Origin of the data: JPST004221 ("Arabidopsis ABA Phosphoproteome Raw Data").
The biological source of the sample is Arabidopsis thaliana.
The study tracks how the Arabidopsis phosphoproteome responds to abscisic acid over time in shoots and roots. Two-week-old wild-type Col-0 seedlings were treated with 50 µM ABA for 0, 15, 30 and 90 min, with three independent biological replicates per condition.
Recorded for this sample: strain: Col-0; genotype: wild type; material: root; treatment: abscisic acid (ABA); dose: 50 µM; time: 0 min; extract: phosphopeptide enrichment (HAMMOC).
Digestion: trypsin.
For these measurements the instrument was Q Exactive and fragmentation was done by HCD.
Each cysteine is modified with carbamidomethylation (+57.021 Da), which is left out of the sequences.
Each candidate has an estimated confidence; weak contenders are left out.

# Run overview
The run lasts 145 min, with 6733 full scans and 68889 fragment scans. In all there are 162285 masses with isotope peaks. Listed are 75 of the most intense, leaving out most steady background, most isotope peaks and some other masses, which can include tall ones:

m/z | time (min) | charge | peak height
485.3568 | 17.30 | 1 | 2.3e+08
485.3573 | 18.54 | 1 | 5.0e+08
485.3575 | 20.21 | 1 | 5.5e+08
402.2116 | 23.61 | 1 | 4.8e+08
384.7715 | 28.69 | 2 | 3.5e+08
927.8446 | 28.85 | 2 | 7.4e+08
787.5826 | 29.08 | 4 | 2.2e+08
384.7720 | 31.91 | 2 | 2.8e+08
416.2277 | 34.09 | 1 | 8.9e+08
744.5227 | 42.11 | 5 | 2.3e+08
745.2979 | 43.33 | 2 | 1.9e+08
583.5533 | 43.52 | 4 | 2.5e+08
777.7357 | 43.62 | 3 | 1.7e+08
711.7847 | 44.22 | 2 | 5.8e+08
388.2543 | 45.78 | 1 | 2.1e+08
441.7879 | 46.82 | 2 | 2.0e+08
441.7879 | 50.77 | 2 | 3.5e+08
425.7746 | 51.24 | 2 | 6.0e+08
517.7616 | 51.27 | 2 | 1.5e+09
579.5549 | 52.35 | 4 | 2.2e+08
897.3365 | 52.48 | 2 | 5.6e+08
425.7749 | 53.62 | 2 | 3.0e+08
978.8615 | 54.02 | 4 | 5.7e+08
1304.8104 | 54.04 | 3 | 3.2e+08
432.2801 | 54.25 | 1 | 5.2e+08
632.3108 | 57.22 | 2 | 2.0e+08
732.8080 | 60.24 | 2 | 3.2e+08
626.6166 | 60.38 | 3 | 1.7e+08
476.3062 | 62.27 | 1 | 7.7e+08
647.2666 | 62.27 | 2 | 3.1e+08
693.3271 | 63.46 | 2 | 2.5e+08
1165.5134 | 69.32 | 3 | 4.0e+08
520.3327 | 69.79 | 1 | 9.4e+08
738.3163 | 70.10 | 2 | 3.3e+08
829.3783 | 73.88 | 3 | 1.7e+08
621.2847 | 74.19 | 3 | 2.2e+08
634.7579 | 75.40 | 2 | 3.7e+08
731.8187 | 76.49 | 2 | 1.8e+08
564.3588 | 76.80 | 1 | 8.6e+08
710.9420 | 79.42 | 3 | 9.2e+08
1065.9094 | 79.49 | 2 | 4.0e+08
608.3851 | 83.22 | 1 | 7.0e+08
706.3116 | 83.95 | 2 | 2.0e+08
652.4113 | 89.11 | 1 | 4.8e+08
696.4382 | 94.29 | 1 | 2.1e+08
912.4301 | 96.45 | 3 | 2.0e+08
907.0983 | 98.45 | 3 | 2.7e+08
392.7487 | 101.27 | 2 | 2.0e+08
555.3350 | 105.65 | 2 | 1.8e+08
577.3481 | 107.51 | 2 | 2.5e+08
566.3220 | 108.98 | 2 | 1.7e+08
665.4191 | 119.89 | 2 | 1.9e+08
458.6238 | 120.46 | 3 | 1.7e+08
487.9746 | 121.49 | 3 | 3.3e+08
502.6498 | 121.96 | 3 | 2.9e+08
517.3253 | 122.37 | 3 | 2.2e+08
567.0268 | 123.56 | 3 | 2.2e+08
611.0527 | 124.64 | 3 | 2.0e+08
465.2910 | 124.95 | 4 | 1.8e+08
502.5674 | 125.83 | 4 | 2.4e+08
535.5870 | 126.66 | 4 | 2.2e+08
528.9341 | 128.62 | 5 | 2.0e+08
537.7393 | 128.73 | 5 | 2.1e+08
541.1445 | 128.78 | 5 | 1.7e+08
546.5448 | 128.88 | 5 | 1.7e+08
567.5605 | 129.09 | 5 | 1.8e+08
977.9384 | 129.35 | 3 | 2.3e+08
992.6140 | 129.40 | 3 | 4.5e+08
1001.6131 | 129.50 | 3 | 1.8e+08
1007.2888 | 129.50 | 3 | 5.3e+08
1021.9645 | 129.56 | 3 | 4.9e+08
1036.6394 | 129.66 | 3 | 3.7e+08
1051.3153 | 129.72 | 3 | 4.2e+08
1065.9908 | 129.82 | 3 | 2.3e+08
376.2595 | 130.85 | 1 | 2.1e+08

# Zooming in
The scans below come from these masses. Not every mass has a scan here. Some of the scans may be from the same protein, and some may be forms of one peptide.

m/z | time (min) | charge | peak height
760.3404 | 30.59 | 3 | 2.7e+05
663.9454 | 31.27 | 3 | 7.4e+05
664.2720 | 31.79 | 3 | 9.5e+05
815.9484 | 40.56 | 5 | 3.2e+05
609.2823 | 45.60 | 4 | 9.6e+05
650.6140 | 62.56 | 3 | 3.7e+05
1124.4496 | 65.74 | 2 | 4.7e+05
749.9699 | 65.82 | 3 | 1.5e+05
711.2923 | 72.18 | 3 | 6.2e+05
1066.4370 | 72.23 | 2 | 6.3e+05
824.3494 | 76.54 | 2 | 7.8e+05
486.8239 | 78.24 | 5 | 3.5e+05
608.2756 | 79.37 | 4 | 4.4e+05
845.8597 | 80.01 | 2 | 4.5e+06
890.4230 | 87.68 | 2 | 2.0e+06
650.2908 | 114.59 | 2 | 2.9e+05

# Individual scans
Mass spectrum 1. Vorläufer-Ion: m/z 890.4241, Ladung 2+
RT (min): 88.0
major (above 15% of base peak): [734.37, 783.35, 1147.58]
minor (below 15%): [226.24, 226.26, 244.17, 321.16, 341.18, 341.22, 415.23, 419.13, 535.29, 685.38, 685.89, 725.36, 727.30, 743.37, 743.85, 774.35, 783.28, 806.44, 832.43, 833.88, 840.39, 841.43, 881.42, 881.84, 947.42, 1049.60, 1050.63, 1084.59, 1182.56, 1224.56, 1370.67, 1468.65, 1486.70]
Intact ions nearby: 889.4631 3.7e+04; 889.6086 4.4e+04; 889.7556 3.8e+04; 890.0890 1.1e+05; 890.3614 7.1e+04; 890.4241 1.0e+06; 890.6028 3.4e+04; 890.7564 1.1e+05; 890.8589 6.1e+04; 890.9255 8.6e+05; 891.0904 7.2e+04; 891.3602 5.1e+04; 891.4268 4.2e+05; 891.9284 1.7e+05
Peak labels: 783.35 is y15 2+; 734.37 is y15-H3PO4 2+; 1147.58 is y11; 244.17 is y2; 419.13 is internal PPGS[Phospho]; 1049.60 is y11-H3PO4; 774.35 is y15-H2O 2+; 841.43 is prec-H3PO4 2+; 1468.65 is y14; 535.29 is b6-H3PO4; 1370.67 is y14-H3PO4; 727.30 is y7; 840.39 is y8; 833.88 is y16 2+
ID: LTPPGS[Phospho]PPILSASGT[Phospho]PK (prob. 50%) or LTPPGS[Phospho]PPILSAS[Phospho]GTPK (prob. 25%) or LTPPGS[Phospho]PPILS[Phospho]ASGTPK (prob. 15%)

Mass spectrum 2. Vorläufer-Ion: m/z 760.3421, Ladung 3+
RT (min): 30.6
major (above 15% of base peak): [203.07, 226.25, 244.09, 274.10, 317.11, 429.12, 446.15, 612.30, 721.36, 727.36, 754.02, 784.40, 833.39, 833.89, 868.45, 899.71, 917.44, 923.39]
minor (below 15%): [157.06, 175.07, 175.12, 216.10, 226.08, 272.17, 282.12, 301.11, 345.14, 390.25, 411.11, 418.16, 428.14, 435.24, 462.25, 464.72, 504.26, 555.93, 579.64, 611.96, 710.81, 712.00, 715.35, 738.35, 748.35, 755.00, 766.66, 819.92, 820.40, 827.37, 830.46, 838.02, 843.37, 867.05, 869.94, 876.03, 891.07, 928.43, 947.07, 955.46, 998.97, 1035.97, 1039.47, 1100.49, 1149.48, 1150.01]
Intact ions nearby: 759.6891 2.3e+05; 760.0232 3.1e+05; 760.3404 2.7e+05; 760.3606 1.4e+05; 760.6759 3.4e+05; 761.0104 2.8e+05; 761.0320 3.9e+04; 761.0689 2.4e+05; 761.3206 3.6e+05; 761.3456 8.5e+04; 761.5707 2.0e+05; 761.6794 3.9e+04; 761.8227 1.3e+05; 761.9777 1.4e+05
Peak labels: 917.44 is y15 2+; 868.45 is y15-H3PO4 2+; 833.89 is y13 2+ isotope; 784.40 is y13-H3PO4 2+; 446.15 is b4; 833.39 is y13 2+; 203.07 is b2; 244.09 is internal NE; 317.11 is b3; 429.12 is b4-NH3; 175.07 is a2; 504.26 is y4-H3PO4; 418.16 is a4; 272.17 is y2; 175.12 is y1; 226.08 is internal NE-H2O; 830.46 is y7-H3PO4; 819.92 is y14-H3PO4 2+; 928.43 is y7; 428.14 is b4-H2O; 216.10 is internal NE-CO; 738.35 is internal PQQQQQ; 464.72 is y7 2+; 435.24 is y3
ID: SDNEPAPQQQQQPTKS[Phospho]YPR (prob. 90%) or SDNEPAPQQQQQPT[Phospho]KSYPR (prob. 5%)

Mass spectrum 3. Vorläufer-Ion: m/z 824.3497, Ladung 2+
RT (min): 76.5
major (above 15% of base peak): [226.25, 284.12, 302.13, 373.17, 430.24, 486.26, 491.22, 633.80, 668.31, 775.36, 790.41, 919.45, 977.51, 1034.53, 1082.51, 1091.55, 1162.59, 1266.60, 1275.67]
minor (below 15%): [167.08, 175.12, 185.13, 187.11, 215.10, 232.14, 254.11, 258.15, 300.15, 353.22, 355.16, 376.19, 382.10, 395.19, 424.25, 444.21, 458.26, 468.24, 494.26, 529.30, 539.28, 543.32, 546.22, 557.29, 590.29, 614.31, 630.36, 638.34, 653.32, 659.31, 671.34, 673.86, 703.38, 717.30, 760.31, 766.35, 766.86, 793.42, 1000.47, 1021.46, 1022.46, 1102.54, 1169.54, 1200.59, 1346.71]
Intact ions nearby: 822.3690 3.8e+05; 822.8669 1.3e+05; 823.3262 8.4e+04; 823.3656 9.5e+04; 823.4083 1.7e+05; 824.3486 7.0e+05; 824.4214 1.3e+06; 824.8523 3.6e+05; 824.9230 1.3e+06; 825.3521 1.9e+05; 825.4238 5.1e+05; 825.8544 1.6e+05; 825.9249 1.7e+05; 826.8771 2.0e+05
Peak labels: 668.31 is y13-H3PO4 2+; 775.36 is prec-H3PO4 2+; 919.45 is y9; 790.41 is y8; 284.12 is b3-H3PO4; 1266.60 is y12; 491.22 is y5; 1082.51 is y10; 633.80 is y12 2+; 376.19 is y4; 590.29 is y6; 382.10 is b3; 1169.54 is y11; 187.11 is a2; 717.30 is y13 2+; 703.38 is y7; 760.31 is b7-H3PO4; 232.14 is y2; 215.10 is b2; 175.12 is y1
ID: DVS[Phospho]PSYESLVDGSGR (prob. 99%)
Likely co-fragmented peptide: DSVALAGGPSYSIPTGR [z=2] - 302.13 is b3; 373.17 is b4; 430.24 is y4; 486.26 is b5; 543.32 is y5; 557.29 is b6; 614.31 is b7; 630.36 is y6; 671.34 is b8; 793.42 is y7; 977.51 is y9; 1034.53 is y10; 1091.55 is y11; 1162.59 is y12; 1275.67 is y13; 1346.71 is y14

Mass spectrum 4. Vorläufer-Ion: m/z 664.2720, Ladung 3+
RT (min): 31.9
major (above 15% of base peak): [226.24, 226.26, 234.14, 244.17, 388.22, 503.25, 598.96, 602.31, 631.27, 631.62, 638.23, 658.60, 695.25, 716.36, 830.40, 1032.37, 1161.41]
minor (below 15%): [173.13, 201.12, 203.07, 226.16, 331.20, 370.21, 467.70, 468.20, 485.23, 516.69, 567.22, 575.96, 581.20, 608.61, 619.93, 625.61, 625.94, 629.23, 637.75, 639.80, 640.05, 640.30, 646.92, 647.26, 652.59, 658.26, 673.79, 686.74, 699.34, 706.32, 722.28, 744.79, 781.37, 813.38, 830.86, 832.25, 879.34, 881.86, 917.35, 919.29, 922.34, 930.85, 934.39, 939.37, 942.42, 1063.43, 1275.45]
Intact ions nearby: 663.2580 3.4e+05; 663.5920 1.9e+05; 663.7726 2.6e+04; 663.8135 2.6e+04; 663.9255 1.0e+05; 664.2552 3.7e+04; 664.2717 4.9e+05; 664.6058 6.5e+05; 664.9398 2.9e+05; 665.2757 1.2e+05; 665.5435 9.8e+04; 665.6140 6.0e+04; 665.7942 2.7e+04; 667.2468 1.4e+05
Peak labels: 503.25 is y5; 631.62 is prec-H3PO4 3+; 658.60 is prec-NH3 3+; 602.31 is y6; 244.17 is y2; 716.36 is y7; 695.25 is b11 2+; 638.23 is b10 2+; 388.22 is y4; 1161.41 is b9; 830.40 is y8; 1032.37 is b8; 201.12 is b2; 516.69 is b8 2+; 686.74 is b11-NH3 2+; 173.13 is a2; 658.26 is prec-H2O 3+; 581.20 is b9 2+; 930.85 is y16-NH3 2+; 934.39 is b8-H3PO4; 485.23 is y5-H2O; 744.79 is b12 2+; 1275.45 is b10; 331.20 is y3; 942.42 is y9-NH3; 939.37 is y16 2+; 917.35 is b7; 468.20 is b8-H3PO4 2+ isotope; 467.70 is b8-H3PO4 2+; 813.38 is y8-NH3; 1063.43 is b9-H3PO4; 699.34 is y7-NH3; 629.23 is b10-H2O 2+; 226.16 is y2-H2O; 370.21 is y4-H2O
ID: LSYRS[Phospho]DDDENNVN[Deamidated]GSPK (prob. 90%)

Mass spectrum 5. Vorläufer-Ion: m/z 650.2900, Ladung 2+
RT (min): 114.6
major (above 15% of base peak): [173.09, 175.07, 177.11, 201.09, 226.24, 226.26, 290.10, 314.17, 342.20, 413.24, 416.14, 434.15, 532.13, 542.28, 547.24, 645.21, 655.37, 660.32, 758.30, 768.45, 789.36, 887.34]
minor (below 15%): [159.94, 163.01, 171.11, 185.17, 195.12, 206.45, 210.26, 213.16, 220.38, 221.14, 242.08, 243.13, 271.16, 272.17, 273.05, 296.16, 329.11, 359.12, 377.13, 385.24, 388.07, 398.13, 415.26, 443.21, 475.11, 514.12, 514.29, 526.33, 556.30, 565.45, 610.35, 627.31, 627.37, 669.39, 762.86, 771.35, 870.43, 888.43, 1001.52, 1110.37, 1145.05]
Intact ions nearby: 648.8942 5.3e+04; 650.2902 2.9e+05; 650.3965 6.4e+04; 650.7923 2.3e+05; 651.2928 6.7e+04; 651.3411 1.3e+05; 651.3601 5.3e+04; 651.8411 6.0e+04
Peak labels: 434.15 is y5-H3PO4; 314.17 is b3; 201.09 is b2; 645.21 is y6; 290.10 is y3-H3PO4; 532.13 is y5; 547.24 is y6-H3PO4; 655.37 is b6; 542.28 is b5; 342.20 is internal ELV; 413.24 is b4; 173.09 is a2; 175.07 is y2-H3PO4; 660.32 is y7-H3PO4; 789.36 is y8-H3PO4; 768.45 is b7; 758.30 is y7; 887.34 is y8; 377.13 is y4-H3PO4; 385.24 is a4; 213.16 is internal LV; 627.37 is a6; 185.17 is internal LV-CO; 1001.52 is y10-H3PO4; 243.13 is internal EL; 475.11 is y4; 888.43 is y9-H3PO4; 273.05 is y2; 388.07 is y3; 514.12 is y5-H2O; 296.16 is b3-H2O; 514.29 is a5; 171.11 is internal LG
ID: AELVELLGSDSS[Phospho] (prob. 80%) or AELVELLGSDS[Phospho]S (prob. 15%)

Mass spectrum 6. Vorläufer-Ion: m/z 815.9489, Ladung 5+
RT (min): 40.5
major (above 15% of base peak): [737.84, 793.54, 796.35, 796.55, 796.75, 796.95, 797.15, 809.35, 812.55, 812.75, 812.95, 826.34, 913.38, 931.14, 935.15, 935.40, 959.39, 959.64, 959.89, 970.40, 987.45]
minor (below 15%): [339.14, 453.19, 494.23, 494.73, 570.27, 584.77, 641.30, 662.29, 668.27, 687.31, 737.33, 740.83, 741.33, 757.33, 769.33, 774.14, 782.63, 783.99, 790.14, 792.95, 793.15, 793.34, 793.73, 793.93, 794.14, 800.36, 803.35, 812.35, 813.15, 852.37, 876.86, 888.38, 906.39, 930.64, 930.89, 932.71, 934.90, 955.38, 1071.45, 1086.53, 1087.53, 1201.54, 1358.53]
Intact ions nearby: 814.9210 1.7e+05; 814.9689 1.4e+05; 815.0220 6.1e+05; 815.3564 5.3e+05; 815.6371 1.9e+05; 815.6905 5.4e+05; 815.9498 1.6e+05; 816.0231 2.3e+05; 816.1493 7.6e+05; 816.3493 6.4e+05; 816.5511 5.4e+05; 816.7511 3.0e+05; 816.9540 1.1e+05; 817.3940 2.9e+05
Peak labels: 796.75 is prec-H3PO4 5+ 2nd isotope; 796.55 is prec-H3PO4 5+ isotope; 796.95 is prec-H3PO4 5+ 3rd isotope; 796.35 is prec-H3PO4 5+; 812.75 is prec-NH3 5+ isotope; 812.55 is prec-NH3 5+; 812.95 is prec-NH3 5+ 2nd isotope; 741.33 is y12 2+ isotope; 740.83 is y12 2+; 570.27 is y9 2+; 494.23 is y12 3+; 584.77 is b11 2+; 641.30 is b12 2+; 813.15 is prec-NH3 5+ 3rd isotope; 812.35 is prec-H2O 5+
ID: LKDTDNGAESHLATENHSQEGHGS[Phospho]PEDIDNDREYSK (prob. 30%) or LKDTDNGAESHLATENHS[Phospho]QEGHGSPEDIDNDREYSK (prob. 15%) or LKDTDNGAESHLAT[Phospho]ENHSQEGHGSPEDIDNDREYSK (prob. 5%) or none of these (prob. 50%)

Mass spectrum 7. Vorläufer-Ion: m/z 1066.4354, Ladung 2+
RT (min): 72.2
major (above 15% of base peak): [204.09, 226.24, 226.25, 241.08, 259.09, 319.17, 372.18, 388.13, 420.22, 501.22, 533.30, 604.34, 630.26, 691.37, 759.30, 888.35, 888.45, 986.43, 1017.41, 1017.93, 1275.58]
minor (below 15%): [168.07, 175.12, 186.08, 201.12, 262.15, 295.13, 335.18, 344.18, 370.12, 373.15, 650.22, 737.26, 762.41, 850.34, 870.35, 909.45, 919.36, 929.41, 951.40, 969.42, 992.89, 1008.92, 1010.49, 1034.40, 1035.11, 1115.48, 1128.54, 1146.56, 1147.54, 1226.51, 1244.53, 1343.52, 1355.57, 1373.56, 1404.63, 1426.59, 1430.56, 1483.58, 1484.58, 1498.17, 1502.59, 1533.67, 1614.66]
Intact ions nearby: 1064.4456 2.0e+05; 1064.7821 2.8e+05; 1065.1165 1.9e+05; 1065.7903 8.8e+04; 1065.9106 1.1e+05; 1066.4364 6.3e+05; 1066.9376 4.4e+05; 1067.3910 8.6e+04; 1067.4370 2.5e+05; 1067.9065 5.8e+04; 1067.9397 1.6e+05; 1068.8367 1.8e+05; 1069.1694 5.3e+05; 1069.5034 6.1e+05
Peak labels: 420.22 is y4; 372.18 is b3; 501.22 is b4; 319.17 is y3; 888.45 is y10-H3PO4; 259.09 is b2; 241.08 is b2-H2O; 630.26 is b5; 533.30 is y5; 604.34 is y6; 759.30 is b6; 691.37 is y7; 888.35 is b7; 388.13 is internal EEE; 1275.58 is y13-H3PO4; 986.43 is y10; 175.12 is y1; 762.41 is y8; 1484.58 is y14-H2O; 344.18 is a3; 1404.63 is y14-H3PO4; 1533.67 is y15-H3PO4; 1343.52 is b12-H3PO4; 370.12 is internal EEE-H2O; 1115.48 is y11; 1244.53 is y12; 1614.66 is b15-H3PO4; 1226.51 is y12-H2O; 1502.59 is y14; 929.41 is y9; 1373.56 is y13; 262.15 is y2
ID: [Acetyl]-SEIEEEEEEGS[Phospho]ASAITGSR (prob. 99%)

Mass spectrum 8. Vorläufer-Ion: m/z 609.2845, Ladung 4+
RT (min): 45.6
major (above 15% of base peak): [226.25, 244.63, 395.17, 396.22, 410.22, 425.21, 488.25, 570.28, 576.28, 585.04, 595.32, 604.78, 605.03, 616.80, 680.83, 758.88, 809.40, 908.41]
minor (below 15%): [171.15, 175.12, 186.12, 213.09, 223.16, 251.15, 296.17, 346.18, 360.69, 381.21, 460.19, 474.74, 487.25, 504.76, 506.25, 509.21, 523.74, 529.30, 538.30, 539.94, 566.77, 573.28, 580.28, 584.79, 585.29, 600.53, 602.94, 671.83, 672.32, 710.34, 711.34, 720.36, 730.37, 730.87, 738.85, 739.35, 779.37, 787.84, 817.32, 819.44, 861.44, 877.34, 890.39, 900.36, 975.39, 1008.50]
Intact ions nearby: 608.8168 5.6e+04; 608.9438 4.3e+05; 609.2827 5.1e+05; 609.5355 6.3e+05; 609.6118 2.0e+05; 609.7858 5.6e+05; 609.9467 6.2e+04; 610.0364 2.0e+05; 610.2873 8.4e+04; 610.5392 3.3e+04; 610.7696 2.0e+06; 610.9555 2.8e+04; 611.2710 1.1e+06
Peak labels: 488.25 is y4; 605.03 is prec-NH3 4+; 809.40 is y15 2+; 758.88 is y14 2+; 604.78 is prec-H2O 4+; 616.80 is y11 2+; 680.83 is y12 2+; 585.04 is prec-H3PO4 4+ isotope; 244.63 is y4 2+; 585.29 is prec-H3PO4 4+ 2nd isotope; 539.94 is y15 3+; 672.32 is y12-NH3 2+; 506.25 is y14 3+; 817.32 is b7; 573.28 is y10 2+; 175.12 is y1; 584.79 is prec-H3PO4 4+; 1008.50 is y9; 711.34 is y19 3+; 509.21 is b5-H3PO4; 186.12 is internal GK; 730.87 is y13 2+ isotope; 861.44 is y8; 730.37 is y13 2+; 975.39 is b9; 900.36 is b8-H2O; 504.76 is y9 2+; 487.25 is y13 3+; 671.83 is y12-H2O 2+
ID: SSQHS[Phospho]PLTGVQSHFSTGKPSER (prob. 75%) or SS[Phospho]QHSPLTGVQSHFSTGKPSER (prob. 15%) or S[Phospho]SQHSPLTGVQSHFSTGKPSER (prob. 10%)

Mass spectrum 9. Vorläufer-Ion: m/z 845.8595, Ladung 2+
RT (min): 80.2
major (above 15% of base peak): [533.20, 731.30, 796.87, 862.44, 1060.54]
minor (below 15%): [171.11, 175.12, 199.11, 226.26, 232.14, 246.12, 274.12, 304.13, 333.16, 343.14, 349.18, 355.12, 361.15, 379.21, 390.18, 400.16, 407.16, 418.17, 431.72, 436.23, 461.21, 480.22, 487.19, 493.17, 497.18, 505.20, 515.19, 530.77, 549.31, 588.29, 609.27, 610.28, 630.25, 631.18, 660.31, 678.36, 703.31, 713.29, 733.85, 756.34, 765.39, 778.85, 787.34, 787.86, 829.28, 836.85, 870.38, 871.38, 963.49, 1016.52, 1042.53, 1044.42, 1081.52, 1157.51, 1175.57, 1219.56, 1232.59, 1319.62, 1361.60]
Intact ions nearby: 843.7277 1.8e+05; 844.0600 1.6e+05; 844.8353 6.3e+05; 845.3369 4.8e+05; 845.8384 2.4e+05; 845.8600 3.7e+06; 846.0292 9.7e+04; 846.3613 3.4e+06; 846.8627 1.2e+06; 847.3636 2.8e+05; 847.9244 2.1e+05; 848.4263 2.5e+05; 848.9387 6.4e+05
Peak labels: 1060.54 is y10; 533.20 is b6-H3PO4; 862.44 is y8; 796.87 is prec-H3PO4 2+; 731.30 is b8-H3PO4; 436.23 is y4; 1232.59 is y12; 274.12 is b3-H3PO4; 361.15 is b4-H3PO4; 1319.62 is y13; 549.31 is y5; 1175.57 is y11; 530.77 is y10 2+; 232.14 is y2; 963.49 is y9; 1042.53 is y10-H2O; 418.17 is b5-H3PO4; 829.28 is b8; 1157.51 is b12-H3PO4; 431.72 is y8 2+; 631.18 is b6; 765.39 is y7; 199.11 is internal PT; 678.36 is y6; 379.21 is y3; 733.85 is y14 2+; 175.12 is y1; 171.11 is internal IG; 1044.42 is b11-H3PO4; 836.85 is prec-H2O 2+; 630.25 is b7-H3PO4; 660.31 is y13 2+; 1361.60 is b14-H3PO4; 588.29 is y11 2+; 407.16 is internal FSGD
ID: GS[Phospho]FSGDPTPSEIGFGR (prob. 99%)

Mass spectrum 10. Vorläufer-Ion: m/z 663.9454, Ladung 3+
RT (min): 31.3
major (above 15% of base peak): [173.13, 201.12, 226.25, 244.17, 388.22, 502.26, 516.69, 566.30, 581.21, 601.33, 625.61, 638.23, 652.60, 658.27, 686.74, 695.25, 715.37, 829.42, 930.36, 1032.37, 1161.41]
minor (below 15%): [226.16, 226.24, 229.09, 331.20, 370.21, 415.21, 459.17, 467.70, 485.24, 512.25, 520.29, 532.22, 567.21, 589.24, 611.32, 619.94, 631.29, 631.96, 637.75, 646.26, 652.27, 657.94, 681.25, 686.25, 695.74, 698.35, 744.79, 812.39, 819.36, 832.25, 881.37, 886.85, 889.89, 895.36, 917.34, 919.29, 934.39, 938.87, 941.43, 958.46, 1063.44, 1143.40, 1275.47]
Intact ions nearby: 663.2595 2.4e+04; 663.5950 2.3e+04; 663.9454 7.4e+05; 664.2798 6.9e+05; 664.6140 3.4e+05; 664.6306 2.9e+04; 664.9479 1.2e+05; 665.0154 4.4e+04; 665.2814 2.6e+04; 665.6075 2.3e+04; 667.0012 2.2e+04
Compared with scan 4, this peptide measures about 0.98 Da lighter. Shared peaks include scan 4's b9, b9 2+, b10 2+, b11 2+, b12 2+, y2, y3 and y4. Moved by the same mass, divided by the ion's charge: that scan's y5 to 502.26, y6 to 601.33, y7 to 715.37, y8 to 829.42, y16 2+ to 938.87.
Peak labels: 502.26 is y5; 244.17 is y2; 601.33 is y6; 658.27 is prec-NH3 3+; 715.37 is y7; 829.42 is y8; 695.25 is b11 2+; 1161.41 is b9; 173.13 is a2; 1032.37 is b8; 516.69 is b8 2+; 388.22 is y4; 638.23 is b10 2+; 201.12 is b2; 581.21 is b9 2+; 930.36 is y16-NH3 2+; 686.74 is b11-NH3 2+; 938.87 is y16 2+; 934.39 is b8-H3PO4; 917.34 is b7; 657.94 is prec-H2O 3+; 744.79 is b12 2+; 812.39 is y8-NH3; 485.24 is y5-NH3; 331.20 is y3; 889.89 is y16-H3PO4 2+; 631.29 is prec-H3PO4 3+; 370.21 is y4-H2O; 226.16 is y2-H2O; 886.85 is y15-NH3 2+; 941.43 is y9-NH3; 415.21 is y8 2+; 467.70 is b8-H3PO4 2+; 589.24 is b10-H3PO4 2+; 958.46 is y9; 895.36 is y15 2+; 646.26 is b11-H3PO4 2+; 698.35 is y7-NH3; 652.27 is y12 2+; 520.29 is b4; 1143.40 is b9-H2O; 459.17 is b7 2+; 229.09 is internal NN; 1063.44 is b9-H3PO4; 686.25 is b11-H2O 2+; 532.22 is b9-H3PO4 2+; 819.36 is b7-H3PO4
ID: LSYRS[Phospho]DDDENNVNGSPK (prob. 99%)

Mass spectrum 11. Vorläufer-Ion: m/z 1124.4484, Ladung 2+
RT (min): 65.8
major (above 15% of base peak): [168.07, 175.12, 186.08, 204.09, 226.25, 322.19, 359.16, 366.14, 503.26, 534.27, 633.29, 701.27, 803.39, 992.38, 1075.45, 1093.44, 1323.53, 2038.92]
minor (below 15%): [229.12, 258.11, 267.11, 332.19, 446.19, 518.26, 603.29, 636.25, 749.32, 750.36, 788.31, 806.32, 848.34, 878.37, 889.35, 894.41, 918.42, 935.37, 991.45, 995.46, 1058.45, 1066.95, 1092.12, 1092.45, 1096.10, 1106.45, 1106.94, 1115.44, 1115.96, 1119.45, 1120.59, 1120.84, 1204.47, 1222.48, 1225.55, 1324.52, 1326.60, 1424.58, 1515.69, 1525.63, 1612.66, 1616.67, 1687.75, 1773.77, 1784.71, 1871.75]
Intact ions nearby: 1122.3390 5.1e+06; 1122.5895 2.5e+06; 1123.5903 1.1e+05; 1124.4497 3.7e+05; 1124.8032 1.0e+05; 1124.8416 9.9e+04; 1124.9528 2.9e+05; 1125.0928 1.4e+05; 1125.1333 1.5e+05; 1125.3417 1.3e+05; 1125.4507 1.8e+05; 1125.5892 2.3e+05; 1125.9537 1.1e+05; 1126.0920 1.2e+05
Peak labels: 534.27 is y4; 322.19 is y2; 1093.44 is y9; 992.38 is y8; 1075.45 is prec-H3PO4 2+; 701.27 is y5; 1323.53 is y11; 175.12 is y1; 359.16 is b4-H2O; 1115.44 is prec-H2O 2+; 1612.66 is y14; 894.41 is y8-H3PO4; 1326.60 is y12-H3PO4; 995.46 is y9-H3PO4; 1424.58 is y12; 1222.48 is y10; 603.29 is y5-H3PO4; 1225.55 is y11-H3PO4; 750.36 is y6-H3PO4; 1525.63 is y13; 258.11 is b3-H2O; 636.25 is b7; 1784.71 is y16; 848.34 is y6; 935.37 is y7; 1871.75 is y17; 1204.47 is y10-H2O; 806.32 is b9-H2O; 446.19 is b5-H2O; 1616.67 is b17-H3PO4; 1773.77 is y17-H3PO4
ID: SSTTSGDSTTTETGSFS[Phospho]PDFR (prob. 99%)

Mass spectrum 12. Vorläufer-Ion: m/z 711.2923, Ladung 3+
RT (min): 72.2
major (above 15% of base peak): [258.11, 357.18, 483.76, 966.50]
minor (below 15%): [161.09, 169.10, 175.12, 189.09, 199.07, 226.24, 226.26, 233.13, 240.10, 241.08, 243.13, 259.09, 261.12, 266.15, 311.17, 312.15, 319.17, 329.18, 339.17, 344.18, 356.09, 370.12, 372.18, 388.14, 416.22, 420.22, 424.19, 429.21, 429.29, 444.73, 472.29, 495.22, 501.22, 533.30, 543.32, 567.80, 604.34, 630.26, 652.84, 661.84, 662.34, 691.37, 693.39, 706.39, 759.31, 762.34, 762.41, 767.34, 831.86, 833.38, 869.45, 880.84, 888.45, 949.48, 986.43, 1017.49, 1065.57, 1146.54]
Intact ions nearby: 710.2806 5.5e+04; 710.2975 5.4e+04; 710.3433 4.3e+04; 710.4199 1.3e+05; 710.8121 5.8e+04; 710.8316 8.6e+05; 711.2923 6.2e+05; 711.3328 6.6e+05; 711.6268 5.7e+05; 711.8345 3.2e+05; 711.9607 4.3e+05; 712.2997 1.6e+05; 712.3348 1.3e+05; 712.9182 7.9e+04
The same neutral mass as scan 7, at another charge and at about the same time. Recurring here: scan 7's y1, y3, y4, y5, y6, y7, y8 and y10.
Peak labels: 241.08 is b2-H2O; 420.22 is y4; 372.18 is b3; 259.09 is b2; 691.37 is y7; 604.34 is y6; 533.30 is y5; 319.17 is y3; 888.45 is y10-H3PO4; 344.18 is a3; 501.22 is b4; 175.12 is y1; 1017.49 is y11-H3PO4; 370.12 is internal EEE-H2O; 444.73 is y10-H3PO4 2+; 630.26 is b5; 831.86 is y16-H3PO4 2+; 388.14 is internal EEE; 416.22 is y9-H3PO4 2+; 767.34 is y15-H3PO4 2+; 759.31 is b6; 1146.54 is y12-H3PO4; 986.43 is y10; 762.41 is y8; 880.84 is y16 2+
ID: [Acetyl]-SEIEEEEEEGS[Phospho]ASAITGSR (prob. 99%)

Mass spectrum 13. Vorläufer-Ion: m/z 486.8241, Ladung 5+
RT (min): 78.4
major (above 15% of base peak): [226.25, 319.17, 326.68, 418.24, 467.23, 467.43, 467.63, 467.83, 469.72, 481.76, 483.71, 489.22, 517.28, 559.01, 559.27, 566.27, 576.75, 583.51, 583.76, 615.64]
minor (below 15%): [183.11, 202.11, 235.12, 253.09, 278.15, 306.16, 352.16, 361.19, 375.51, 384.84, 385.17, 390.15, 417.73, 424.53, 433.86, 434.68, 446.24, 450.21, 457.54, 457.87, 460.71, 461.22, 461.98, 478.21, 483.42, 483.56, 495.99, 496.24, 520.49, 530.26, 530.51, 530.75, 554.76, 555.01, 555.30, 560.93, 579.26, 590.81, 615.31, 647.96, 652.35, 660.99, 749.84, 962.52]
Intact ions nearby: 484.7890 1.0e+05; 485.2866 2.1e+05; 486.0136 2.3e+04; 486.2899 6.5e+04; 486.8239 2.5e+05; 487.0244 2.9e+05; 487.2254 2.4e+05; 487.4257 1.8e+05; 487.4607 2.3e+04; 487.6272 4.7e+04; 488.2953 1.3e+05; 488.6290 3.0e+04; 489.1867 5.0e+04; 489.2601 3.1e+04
Peak labels: 326.68 is y6 2+; 517.28 is y11-H3PO4 2+; 481.76 is y10-H3PO4 2+; 467.23 is prec-H3PO4 5+; 467.43 is prec-H3PO4 5+ isotope; 483.71 is b9 2+; 467.63 is prec-H3PO4 5+ 2nd isotope; 418.24 is y4; 467.83 is prec-H3PO4 5+ 3rd isotope; 489.22 is b4; 566.27 is y11 2+; 576.75 is b10 2+; 319.17 is y3; 530.75 is y10 2+; 361.19 is y7-H3PO4 2+; 457.87 is b12 3+ isotope; 590.81 is y12-H3PO4 2+; 652.35 is y6; 446.24 is y9-H3PO4 2+; 461.22 is a4; 433.86 is b11 3+; 235.12 is internal HP; 457.54 is b12 3+; 962.52 is y10-H3PO4; 253.09 is internal DH; 647.96 is y18 3+; 417.73 is y8-H3PO4 2+; 385.17 is b10 3+ isotope; 478.21 is internal PGEGH; 390.15 is internal DHH; 352.16 is b3; 483.42 is prec-NH3 5+; 555.30 is y5; 384.84 is b10 3+; 278.15 is y5 2+
ID: VDHHPGEGHWFAAGLS[Phospho]PHVSGR (prob. 99%)

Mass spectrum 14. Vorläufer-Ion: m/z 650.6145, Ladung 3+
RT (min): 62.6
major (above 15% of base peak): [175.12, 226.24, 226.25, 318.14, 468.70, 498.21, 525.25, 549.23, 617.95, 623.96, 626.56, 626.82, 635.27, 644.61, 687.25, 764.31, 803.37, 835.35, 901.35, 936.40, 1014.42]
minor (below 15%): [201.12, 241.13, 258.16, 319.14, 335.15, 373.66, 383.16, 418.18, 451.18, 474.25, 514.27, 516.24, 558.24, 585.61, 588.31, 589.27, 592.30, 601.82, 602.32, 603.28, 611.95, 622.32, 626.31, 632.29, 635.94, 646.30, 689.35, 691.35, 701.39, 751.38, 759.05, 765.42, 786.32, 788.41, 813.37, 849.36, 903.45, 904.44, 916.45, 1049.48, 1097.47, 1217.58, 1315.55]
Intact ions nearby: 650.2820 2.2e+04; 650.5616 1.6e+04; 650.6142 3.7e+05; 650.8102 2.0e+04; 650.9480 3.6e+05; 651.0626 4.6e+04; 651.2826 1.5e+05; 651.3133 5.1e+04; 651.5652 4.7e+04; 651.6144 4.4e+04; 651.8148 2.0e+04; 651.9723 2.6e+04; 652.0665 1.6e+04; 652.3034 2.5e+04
Peak labels: 617.95 is prec-H3PO4 3+; 901.35 is b7; 835.35 is y6; 764.31 is y5; 635.27 is y4; 318.14 is y4 2+; 498.21 is y3; 644.61 is prec-H2O 3+; 936.40 is y7; 803.37 is b7-H3PO4; 525.25 is y8 2+; 468.70 is y7 2+; 687.25 is b5; 1014.42 is b8; 175.12 is y1; 549.23 is b9-H2O 2+; 418.18 is y6 2+; 632.29 is y10 2+; 1097.47 is b9-H2O; 335.15 is y2; 589.27 is b5-H3PO4; 786.32 is b6; 916.45 is b8-H3PO4; 1049.48 is y8; 241.13 is b2-NH3; 451.18 is b7 2+; 1315.55 is b11; 258.16 is b2; 516.24 is y8-H2O 2+; 1217.58 is b11-H3PO4; 474.25 is b4-H3PO4; 558.24 is b9 2+; 373.66 is y5-H2O 2+
ID: TRS[Phospho]FDVDLTAEHYCR (prob. 98%)

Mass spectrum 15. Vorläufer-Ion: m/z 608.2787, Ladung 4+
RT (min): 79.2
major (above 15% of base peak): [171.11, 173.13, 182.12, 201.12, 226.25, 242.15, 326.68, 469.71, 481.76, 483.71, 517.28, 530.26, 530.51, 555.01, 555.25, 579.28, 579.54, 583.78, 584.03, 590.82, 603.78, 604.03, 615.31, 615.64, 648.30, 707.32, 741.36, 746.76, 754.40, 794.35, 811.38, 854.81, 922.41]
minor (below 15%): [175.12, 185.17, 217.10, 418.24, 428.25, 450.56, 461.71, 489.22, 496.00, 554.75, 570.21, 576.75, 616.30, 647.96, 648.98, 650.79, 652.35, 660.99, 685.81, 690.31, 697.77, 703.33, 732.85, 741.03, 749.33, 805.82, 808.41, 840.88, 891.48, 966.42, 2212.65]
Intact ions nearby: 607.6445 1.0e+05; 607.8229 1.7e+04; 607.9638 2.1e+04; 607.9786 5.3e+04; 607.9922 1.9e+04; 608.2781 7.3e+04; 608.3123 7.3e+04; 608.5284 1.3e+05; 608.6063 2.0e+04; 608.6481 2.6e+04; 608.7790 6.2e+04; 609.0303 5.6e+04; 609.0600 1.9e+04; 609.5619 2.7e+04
The same neutral mass as scan 13, in a different charge state. Shared peaks include scan 13's b4, b9 2+, b10 2+, y4, y6, y6 2+ and y18 3+.
Peak labels: 583.78 is prec-H3PO4 4+; 584.03 is prec-H3PO4 4+ isotope; 326.68 is y6 2+; 603.78 is prec-H2O 4+; 648.30 is y18 3+ isotope; 590.82 is y12-H3PO4 2+; 604.03 is prec-NH3 4+; 555.01 is y20 4+ isotope; 517.28 is y11-H3PO4 2+; 483.71 is b9 2+; 555.25 is y20 4+ 2nd isotope; 481.76 is y10-H3PO4 2+; 554.75 is y20 4+; 647.96 is y18 3+; 489.22 is b4; 840.88 is b16-H3PO4 2+; 966.42 is b9; 175.12 is y1; 652.35 is y6; 576.75 is b10 2+; 732.85 is y13 2+; 891.48 is y9-H3PO4; 685.81 is b12 2+; 418.24 is y4
ID: VDHHPGEGHWFAAGLS[Phospho]PHVSGR (prob. 90%)
Likely co-fragmented peptide: GLASVGLTSLQSGM[Oxidation]DNVR [z=3] - 171.11 is b2; 242.15 is b3; 428.25 is b5; 707.32 is y6; 794.35 is y7

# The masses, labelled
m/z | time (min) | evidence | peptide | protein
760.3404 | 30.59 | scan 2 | SDNEPAPQQQQQPTKS[Phospho]YPR (site uncertain) | ELF3
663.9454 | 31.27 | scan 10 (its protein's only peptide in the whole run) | LSYRS[Phospho]DDDENNVNGSPK | Embryo defective 2759 (A0A654GDN5) (rests on one peptide)
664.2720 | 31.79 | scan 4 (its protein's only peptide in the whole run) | LSYRS[Phospho]DDDENNVN[Deamidated]GSPK | Embryo defective 2759 (A0A654GDN5) (rests on one peptide)
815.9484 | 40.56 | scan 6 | LKDTDNGAESHLATENHSQEGHGS[Phospho]PEDIDNDREYSK (only a guess) | ELF3, if the peptide is right
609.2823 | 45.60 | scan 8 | SSQHS[Phospho]PLTGVQSHFSTGKPSER (site uncertain) | Uncharacterized protein At5g12430 (Q94CJ9)
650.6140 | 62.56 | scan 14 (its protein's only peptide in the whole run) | TRS[Phospho]FDVDLTAEHYCR | ATL32 (rests on one peptide)
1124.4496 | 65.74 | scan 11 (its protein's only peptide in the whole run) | SSTTSGDSTTTETGSFS[Phospho]PDFR | OFP1 (rests on one peptide)
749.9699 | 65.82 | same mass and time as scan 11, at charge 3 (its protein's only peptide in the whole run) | SSTTSGDSTTTETGSFS[Phospho]PDFR | OFP1 (rests on one peptide)
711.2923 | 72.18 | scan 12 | [Acetyl]-SEIEEEEEEGS[Phospho]ASAITGSR | At4g15545
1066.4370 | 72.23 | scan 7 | [Acetyl]-SEIEEEEEEGS[Phospho]ASAITGSR | At4g15545
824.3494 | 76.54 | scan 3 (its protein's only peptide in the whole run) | DVS[Phospho]PSYESLVDGSGR | IBR3 (rests on one peptide)
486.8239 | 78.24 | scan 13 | VDHHPGEGHWFAAGLS[Phospho]PHVSGR | YAK1
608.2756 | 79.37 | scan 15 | VDHHPGEGHWFAAGLS[Phospho]PHVSGR | YAK1
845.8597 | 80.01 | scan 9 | GS[Phospho]FSGDPTPSEIGFGR | Uncharacterized protein At5g12430 (Q94CJ9)
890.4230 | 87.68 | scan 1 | LTPPGS[Phospho]PPILSASGT[Phospho]PK (site uncertain) | At4g15545
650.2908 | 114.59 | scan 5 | AELVELLGSDSS[Phospho] (site uncertain) | RHON1

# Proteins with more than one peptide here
- Scans 1, 7 and 12: 2 peptides of Uncharacterized protein At4g15545 (At4g15545, Q93W28). These scans cover residues 2-20 and 212-228 of its 337 residues.
- Scans 8 and 9: 2 peptides of Uncharacterized protein At5g12430 (Q94CJ9). These scans cover residues 77-92 and 555-576 of its 1187 residues.